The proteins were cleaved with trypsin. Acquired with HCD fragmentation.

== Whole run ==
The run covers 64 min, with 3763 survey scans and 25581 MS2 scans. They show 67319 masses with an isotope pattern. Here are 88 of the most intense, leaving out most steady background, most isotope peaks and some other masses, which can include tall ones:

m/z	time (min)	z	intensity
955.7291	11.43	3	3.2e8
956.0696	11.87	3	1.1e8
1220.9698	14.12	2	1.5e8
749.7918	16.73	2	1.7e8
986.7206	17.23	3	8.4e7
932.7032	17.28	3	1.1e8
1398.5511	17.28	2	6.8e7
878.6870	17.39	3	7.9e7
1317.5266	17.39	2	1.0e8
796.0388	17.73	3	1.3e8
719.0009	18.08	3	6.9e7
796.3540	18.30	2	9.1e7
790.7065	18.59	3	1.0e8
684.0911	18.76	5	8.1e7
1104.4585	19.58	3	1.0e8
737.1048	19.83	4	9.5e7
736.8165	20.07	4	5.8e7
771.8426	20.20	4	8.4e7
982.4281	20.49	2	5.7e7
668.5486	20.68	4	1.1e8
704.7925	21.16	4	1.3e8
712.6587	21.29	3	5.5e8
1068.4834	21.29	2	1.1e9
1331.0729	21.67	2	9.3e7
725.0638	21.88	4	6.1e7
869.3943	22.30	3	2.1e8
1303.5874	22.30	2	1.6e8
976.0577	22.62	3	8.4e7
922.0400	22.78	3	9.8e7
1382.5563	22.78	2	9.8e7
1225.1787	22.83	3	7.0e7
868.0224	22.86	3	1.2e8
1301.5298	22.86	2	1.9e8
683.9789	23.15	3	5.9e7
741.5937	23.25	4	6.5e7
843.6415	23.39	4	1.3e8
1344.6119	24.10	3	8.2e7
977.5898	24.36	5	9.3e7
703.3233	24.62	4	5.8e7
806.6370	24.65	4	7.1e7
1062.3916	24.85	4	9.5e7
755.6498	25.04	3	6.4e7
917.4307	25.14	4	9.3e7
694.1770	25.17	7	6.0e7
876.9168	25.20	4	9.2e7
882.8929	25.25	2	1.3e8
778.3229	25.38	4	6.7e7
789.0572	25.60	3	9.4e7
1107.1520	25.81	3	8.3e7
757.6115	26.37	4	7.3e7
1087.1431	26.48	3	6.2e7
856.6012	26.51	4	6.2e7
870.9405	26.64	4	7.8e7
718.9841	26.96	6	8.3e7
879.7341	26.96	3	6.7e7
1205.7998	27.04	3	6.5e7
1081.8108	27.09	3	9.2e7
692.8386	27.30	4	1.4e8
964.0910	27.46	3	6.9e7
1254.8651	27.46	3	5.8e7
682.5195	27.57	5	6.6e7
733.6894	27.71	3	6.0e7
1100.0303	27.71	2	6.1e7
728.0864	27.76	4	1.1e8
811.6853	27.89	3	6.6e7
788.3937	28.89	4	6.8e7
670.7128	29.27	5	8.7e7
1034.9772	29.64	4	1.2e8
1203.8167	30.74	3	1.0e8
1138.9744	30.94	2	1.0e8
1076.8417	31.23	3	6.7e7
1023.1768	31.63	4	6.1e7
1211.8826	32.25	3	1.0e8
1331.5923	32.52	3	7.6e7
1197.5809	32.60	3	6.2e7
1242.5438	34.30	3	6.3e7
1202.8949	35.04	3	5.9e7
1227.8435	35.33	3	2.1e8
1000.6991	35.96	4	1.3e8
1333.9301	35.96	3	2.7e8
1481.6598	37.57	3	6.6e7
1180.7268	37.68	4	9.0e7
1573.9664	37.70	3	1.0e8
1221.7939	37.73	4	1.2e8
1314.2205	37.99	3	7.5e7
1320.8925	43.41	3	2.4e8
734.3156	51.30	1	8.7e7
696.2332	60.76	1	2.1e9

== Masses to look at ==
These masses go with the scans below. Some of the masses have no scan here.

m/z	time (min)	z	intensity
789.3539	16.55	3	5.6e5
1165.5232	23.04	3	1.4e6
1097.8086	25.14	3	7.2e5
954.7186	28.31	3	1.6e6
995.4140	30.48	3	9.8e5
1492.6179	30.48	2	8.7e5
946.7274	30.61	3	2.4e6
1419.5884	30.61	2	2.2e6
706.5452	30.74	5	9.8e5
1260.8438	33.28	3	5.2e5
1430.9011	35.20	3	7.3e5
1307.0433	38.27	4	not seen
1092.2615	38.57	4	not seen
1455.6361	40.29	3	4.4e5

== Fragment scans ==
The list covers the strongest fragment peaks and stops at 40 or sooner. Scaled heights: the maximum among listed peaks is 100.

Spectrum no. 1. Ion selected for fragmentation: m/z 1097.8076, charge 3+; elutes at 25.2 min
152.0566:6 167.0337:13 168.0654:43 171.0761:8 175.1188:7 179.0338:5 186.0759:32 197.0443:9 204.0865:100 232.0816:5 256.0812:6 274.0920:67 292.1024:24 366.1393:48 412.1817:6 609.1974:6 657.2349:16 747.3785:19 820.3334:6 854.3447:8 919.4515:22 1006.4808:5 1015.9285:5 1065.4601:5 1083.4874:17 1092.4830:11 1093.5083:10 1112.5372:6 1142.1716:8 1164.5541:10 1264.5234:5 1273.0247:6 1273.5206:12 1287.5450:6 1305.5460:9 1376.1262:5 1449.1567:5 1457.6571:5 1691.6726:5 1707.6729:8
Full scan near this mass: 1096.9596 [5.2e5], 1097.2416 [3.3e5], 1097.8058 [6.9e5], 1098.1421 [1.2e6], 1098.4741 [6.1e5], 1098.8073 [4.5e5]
Rank 1: GP[Oxidation]P[Oxidation]GHLGVP[Oxidation]GP[Oxidation]QGP[Oxidation]SGQP[Oxidation]GYC[Carbamidomethyl]DPSSC[Carbamidomethyl]SAYGVR
P(correct): 0.35
Ions assigned: 175.12 [y1+], 1083.49 [y10+], 1691.67 [y15+], 1273.02 [y24++], 171.08 [b2+], 747.38 [b8+], 1273.52 [y24++ iso1]

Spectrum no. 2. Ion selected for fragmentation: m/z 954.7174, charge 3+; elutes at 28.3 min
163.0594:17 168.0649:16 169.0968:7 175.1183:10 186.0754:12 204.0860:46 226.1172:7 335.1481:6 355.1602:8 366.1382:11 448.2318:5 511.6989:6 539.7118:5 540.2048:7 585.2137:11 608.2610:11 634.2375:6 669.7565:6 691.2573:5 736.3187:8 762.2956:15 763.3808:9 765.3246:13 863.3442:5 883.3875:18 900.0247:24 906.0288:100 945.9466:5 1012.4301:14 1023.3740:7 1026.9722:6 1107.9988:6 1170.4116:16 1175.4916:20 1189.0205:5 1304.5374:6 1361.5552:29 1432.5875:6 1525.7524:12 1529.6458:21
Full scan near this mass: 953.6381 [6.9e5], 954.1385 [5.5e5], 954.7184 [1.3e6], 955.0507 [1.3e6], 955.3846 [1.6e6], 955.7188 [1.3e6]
Rank 1: unassigned

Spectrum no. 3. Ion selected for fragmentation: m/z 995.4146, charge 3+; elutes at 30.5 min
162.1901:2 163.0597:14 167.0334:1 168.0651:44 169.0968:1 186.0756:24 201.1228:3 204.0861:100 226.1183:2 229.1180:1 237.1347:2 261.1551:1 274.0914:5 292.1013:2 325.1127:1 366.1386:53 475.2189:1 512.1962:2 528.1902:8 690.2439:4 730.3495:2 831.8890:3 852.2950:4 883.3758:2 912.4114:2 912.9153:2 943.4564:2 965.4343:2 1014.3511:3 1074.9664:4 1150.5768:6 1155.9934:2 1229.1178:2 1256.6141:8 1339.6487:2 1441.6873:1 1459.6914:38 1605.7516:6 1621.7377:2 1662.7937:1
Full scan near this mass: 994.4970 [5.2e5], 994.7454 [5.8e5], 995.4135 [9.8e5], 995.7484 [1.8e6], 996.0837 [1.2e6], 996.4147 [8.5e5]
Rank 1: DIYTFDGALNK plus an N-glycan near 1728 Da; its composition is open
P(correct): 0.90
Ions assigned: 261.16 [y2+], 229.12 [b2+], 883.38 [b8+], 475.22 [b4-H2O+], 201.12 [a2+], 168.07 [oxonium HexNAc-2H2O], 186.08 [oxonium HexNAc-H2O], 204.09 [oxonium HexNAc], 366.14 [oxonium HexHexNAc], 512.20 [oxonium HexHexNAcFuc], 528.19 [oxonium Hex2HexNAc], 730.35 [Y1++], 831.89 [Y2++], 912.92 [Y3++], 1074.97 [Y5++], 1256.61 [Y0+], 1459.69 [Y1+], 1605.75 [Y1+Fuc+], 1662.79 [Y2+]

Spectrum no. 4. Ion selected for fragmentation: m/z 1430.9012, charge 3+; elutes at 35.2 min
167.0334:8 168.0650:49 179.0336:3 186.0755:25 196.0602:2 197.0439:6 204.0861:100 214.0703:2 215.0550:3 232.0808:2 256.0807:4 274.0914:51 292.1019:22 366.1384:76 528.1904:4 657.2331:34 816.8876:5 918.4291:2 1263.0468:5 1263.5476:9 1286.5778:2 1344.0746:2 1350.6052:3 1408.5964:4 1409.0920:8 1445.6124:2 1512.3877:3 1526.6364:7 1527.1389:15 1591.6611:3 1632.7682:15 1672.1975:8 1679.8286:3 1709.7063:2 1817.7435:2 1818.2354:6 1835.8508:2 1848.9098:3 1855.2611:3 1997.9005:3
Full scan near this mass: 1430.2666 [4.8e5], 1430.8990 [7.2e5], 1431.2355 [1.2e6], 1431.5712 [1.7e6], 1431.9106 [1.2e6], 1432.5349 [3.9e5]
Rank 1: no reliable match

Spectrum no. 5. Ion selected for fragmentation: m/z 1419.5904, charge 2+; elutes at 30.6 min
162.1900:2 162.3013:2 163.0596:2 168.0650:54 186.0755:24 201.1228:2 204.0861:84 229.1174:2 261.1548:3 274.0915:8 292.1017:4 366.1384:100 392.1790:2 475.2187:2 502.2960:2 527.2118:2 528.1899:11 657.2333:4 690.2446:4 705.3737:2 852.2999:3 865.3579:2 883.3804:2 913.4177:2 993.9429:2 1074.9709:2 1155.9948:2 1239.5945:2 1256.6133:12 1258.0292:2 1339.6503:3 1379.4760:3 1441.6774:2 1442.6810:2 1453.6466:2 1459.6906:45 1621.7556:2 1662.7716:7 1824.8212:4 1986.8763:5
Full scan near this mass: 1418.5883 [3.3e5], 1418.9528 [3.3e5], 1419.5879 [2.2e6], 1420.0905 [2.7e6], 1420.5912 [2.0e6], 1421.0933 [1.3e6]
Rank 1: DIYTFDGALNK plus an N-glycan near 1582 Da; its composition is open
P(correct): 0.90
Ions assigned: 261.15 [y2+], 502.30 [y5+], 229.12 [b2+], 392.18 [b3+], 883.38 [b8+], 475.22 [b4-H2O+], 201.12 [a2+], 168.07 [oxonium HexNAc-2H2O], 186.08 [oxonium HexNAc-H2O], 204.09 [oxonium HexNAc], 366.14 [oxonium HexHexNAc], 528.19 [oxonium Hex2HexNAc], 993.94 [Y4++], 1074.97 [Y5++], 1256.61 [Y0+], 1459.69 [Y1+], 1662.77 [Y2+], 1824.82 [Y3+], 1986.88 [Y4+], 527.21 [internal-YTFD]

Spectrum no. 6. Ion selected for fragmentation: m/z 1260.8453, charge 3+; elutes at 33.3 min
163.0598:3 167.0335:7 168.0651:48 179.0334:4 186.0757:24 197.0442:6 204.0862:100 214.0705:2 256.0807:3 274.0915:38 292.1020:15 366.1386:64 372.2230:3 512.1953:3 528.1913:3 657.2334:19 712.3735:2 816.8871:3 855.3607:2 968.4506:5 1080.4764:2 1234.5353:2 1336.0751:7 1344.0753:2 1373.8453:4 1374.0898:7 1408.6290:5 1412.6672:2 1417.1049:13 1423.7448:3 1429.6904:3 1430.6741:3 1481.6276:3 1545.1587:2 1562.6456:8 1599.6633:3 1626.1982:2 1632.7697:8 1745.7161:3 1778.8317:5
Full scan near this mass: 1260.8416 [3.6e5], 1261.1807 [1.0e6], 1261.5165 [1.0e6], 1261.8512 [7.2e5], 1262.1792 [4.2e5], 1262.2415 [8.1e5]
Rank 1: no reliable match

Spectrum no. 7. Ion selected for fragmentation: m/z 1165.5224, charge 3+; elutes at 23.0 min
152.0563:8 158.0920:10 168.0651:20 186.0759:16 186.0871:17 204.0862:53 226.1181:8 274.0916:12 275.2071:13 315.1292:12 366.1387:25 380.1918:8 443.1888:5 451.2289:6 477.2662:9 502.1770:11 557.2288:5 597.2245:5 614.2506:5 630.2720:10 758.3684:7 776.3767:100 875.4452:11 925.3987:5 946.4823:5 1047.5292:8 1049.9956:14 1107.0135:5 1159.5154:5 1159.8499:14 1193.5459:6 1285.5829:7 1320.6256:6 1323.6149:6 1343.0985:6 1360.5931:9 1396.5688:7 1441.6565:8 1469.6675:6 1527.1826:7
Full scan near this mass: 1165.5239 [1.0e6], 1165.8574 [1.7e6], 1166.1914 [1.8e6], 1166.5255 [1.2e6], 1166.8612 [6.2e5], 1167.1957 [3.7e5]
Rank 1: NAEQNGPVDGQGDNPGPQAAEQGTDTAVPSDSDKK
P(correct): 0.90
Ions assigned: 275.21 [y2+], 477.27 [y4+], 776.38 [y7+], 875.45 [y8+], 946.48 [y9+], 1047.53 [y10+], 1320.63 [y13+], 1050.00 [y21++], 1107.01 [y22++], 1285.58 [y26++], 1343.10 [y27++], 1469.67 [y30++], 186.09 [b2+], 315.13 [b3+], 443.19 [b4+], 557.23 [b5+], 614.25 [b6+], 925.40 [b9+], 1396.57 [b14+], 758.37 [y7-H2O+], 597.22 [b6-NH3+], 158.09 [a2+], 1159.52 [precursor-H2O+++], 1159.85 [precursor-NH3+++], 226.12 [internal-PQ], 380.19 [internal-PGPQ], 451.23 [internal-PGPQA], 502.18 [internal-PSDSD], 630.27 [internal-PSDSDK]

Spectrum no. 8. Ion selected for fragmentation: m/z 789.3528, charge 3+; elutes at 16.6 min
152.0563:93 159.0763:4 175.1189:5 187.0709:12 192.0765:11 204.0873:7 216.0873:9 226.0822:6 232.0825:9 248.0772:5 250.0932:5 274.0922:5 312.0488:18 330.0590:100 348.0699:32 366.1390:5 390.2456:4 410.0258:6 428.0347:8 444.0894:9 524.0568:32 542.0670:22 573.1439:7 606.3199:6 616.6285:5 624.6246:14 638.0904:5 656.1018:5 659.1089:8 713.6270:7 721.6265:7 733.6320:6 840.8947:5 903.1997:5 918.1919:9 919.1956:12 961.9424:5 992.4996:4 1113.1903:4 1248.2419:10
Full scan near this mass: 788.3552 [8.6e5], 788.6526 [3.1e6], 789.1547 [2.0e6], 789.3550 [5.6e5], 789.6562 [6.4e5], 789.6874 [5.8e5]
Rank 1: GEADANQNNGTSSQDTAVTDSKR
P(correct): 0.90
Ions assigned: 175.12 [y1+], 390.25 [y3+], 606.32 [y5+], 992.50 [y9+], 840.89 [y16++], 961.94 [y18++], 187.07 [b2+], 159.08 [a2+]

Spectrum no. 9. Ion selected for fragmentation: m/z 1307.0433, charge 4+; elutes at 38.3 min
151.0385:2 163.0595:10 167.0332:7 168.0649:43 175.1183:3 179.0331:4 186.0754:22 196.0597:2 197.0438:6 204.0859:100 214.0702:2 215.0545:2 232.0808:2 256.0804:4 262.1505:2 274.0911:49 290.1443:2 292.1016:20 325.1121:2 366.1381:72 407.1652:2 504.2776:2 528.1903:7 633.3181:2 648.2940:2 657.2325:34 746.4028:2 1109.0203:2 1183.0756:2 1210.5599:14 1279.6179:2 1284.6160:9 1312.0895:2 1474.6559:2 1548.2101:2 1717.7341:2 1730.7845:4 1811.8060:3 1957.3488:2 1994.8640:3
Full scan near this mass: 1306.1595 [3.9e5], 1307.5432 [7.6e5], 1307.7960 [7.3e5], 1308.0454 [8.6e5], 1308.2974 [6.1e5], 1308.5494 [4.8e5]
Rank 1: none found

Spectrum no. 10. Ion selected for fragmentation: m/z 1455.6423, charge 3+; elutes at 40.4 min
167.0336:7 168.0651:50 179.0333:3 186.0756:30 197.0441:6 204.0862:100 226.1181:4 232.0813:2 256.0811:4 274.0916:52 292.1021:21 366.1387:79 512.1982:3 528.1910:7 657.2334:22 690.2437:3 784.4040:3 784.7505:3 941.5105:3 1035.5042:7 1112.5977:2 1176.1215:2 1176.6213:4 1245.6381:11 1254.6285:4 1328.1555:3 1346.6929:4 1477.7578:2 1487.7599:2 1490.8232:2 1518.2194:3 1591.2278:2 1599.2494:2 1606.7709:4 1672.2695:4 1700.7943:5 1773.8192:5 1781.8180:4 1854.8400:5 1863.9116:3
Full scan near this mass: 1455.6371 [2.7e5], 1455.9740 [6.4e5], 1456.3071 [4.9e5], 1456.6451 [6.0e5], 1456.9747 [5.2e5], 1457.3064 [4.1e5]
Rank 1: ITN[Glycan:HexNAc4Hex5Fuc1NeuAc1]ISAVEMTPLPTC[Carbamidomethyl]LQFNR
P(correct): 0.90
Ions assigned: 1035.50 [y8+], 1245.64 [y10+], 1346.69 [y11+], 1606.77 [y13+], 1863.91 [y16+], 168.07 [oxonium HexNAc-2H2O], 186.08 [oxonium HexNAc-H2O], 204.09 [oxonium HexNAc], 274.09 [oxonium NeuAc-H2O], 292.10 [oxonium NeuAc], 366.14 [oxonium HexHexNAc], 512.20 [oxonium HexHexNAcFuc], 528.19 [oxonium Hex2HexNAc], 657.23 [oxonium HexHexNAcNeuAc], 1254.63 [Y1++], 1518.22 [Y4++], 1599.25 [Y5++]

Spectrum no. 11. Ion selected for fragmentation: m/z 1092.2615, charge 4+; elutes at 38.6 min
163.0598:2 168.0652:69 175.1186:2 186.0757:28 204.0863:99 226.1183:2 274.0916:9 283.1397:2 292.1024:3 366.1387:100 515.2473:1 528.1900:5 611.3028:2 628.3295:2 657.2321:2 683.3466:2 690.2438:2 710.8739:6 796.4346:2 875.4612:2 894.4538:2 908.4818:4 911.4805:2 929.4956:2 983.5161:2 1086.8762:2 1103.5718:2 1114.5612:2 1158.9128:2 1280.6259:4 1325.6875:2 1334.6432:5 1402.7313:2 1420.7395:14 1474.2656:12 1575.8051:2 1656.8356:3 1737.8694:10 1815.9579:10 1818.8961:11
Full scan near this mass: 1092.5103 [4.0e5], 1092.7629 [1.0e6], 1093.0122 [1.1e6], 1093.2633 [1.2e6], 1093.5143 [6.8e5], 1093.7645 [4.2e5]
Rank 1: none found

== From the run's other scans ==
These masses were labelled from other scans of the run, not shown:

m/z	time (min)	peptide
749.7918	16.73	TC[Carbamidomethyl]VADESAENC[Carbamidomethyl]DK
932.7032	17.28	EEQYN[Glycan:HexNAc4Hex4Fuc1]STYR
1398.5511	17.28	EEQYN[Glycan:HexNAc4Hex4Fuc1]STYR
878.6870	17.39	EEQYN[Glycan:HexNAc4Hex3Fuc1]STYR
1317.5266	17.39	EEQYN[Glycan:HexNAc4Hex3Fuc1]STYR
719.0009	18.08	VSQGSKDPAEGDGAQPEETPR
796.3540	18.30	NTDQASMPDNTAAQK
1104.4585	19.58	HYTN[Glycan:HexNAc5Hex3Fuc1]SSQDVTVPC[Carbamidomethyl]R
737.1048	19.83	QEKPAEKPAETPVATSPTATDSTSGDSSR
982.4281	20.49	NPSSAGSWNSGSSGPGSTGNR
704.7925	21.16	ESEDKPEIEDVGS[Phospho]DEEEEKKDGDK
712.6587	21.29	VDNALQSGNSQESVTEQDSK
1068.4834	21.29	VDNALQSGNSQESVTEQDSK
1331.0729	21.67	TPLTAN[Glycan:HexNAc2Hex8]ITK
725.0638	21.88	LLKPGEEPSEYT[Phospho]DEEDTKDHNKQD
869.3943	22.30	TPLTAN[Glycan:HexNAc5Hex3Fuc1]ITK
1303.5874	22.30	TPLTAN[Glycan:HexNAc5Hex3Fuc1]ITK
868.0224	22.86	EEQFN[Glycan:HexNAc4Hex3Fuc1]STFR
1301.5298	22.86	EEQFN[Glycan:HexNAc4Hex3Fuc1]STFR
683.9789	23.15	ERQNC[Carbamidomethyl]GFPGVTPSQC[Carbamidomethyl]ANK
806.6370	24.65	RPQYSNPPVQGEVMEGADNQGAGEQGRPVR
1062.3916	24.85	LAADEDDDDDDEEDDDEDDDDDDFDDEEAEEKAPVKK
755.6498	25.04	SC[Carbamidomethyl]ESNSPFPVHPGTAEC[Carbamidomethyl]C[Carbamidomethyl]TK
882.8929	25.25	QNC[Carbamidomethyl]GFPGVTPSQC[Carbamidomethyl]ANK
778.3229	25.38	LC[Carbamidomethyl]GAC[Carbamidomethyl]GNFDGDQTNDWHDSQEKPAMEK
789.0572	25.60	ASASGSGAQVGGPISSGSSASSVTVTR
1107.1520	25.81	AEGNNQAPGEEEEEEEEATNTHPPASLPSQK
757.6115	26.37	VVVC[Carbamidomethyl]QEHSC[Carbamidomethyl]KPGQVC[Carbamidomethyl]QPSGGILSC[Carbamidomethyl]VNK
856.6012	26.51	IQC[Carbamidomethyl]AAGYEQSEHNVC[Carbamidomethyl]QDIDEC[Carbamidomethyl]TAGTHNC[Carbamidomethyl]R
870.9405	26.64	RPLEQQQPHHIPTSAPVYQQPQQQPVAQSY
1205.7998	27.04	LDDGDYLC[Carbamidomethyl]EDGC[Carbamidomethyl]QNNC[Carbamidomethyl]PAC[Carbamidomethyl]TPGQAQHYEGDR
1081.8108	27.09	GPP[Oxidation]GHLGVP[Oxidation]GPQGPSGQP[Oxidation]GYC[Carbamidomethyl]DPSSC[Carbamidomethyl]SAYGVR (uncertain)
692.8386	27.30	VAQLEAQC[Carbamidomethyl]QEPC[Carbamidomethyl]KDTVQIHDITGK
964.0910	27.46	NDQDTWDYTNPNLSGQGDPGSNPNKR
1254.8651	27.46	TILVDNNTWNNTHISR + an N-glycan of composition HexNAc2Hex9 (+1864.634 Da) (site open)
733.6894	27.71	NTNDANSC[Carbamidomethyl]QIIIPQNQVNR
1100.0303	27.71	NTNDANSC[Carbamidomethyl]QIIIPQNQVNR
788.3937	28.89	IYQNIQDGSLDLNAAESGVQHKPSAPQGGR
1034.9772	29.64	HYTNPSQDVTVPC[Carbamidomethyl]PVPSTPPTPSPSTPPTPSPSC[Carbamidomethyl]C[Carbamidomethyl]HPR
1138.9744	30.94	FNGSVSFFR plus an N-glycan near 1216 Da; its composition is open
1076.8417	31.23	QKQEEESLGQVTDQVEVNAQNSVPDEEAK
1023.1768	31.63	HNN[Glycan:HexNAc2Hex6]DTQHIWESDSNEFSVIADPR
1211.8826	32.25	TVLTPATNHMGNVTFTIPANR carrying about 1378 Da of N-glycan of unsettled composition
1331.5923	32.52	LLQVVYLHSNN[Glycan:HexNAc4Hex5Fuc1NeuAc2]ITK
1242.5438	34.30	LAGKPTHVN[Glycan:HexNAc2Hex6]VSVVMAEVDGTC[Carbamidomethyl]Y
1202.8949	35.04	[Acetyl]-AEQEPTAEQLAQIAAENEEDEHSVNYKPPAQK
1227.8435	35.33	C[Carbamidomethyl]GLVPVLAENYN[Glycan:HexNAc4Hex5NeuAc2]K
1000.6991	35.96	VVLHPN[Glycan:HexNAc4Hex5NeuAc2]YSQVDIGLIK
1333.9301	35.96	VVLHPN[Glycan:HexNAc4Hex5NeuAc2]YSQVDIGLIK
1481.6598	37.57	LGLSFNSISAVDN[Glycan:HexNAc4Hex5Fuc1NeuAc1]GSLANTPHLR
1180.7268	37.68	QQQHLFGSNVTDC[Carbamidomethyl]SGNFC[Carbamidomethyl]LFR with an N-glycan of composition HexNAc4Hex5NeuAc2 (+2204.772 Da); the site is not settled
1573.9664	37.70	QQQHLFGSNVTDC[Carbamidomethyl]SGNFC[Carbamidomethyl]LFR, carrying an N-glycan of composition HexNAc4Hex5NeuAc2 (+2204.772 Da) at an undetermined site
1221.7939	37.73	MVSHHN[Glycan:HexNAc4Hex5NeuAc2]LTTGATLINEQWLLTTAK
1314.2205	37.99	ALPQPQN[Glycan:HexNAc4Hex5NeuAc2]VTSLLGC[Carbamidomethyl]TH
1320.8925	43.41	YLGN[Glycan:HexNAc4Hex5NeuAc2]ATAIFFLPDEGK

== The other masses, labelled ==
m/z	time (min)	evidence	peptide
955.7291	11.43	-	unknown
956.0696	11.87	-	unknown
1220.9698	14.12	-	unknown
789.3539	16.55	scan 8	GEADANQNNGTSSQDTAVTDSKR
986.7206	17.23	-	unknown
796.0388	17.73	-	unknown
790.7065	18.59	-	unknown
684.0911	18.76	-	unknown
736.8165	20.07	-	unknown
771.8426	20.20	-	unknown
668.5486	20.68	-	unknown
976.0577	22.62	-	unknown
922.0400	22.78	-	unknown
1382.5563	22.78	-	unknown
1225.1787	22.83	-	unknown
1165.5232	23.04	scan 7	NAEQNGPVDGQGDNPGPQAAEQGTDTAVPSDSDKK
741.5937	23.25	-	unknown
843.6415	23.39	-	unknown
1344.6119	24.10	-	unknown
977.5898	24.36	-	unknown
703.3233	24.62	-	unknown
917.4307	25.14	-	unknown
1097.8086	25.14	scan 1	GP[Oxidation]P[Oxidation]GHLGVP[Oxidation]GP[Oxidation]QGP[Oxidation]SGQP[Oxidation]GYC[Carbamidomethyl]DPSSC[Carbamidomethyl]SAYGVR (only a guess)
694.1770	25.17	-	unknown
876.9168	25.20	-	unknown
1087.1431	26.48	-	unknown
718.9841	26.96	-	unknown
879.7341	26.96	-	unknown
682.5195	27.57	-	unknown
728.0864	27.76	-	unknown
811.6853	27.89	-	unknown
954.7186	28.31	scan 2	unknown
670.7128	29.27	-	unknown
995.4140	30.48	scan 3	DIYTFDGALNK, glycosylated (about 1728 Da of glycan, composition uncertain)
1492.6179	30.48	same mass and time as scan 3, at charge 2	DIYTFDGALNK with an N-glycan of about 1728 Da, composition not settled
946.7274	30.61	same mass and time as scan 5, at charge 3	DIYTFDGALNK carrying about 1582 Da of N-glycan of unsettled composition
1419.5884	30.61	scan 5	DIYTFDGALNK, glycosylated (about 1582 Da of glycan, composition uncertain)
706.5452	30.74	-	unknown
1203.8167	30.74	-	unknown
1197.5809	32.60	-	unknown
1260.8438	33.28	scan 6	unknown
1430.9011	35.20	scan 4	unknown
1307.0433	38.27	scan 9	unknown
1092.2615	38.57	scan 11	unknown
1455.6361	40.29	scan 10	ITN[Glycan:HexNAc4Hex5Fuc1NeuAc1]ISAVEMTPLPTC[Carbamidomethyl]LQFNR
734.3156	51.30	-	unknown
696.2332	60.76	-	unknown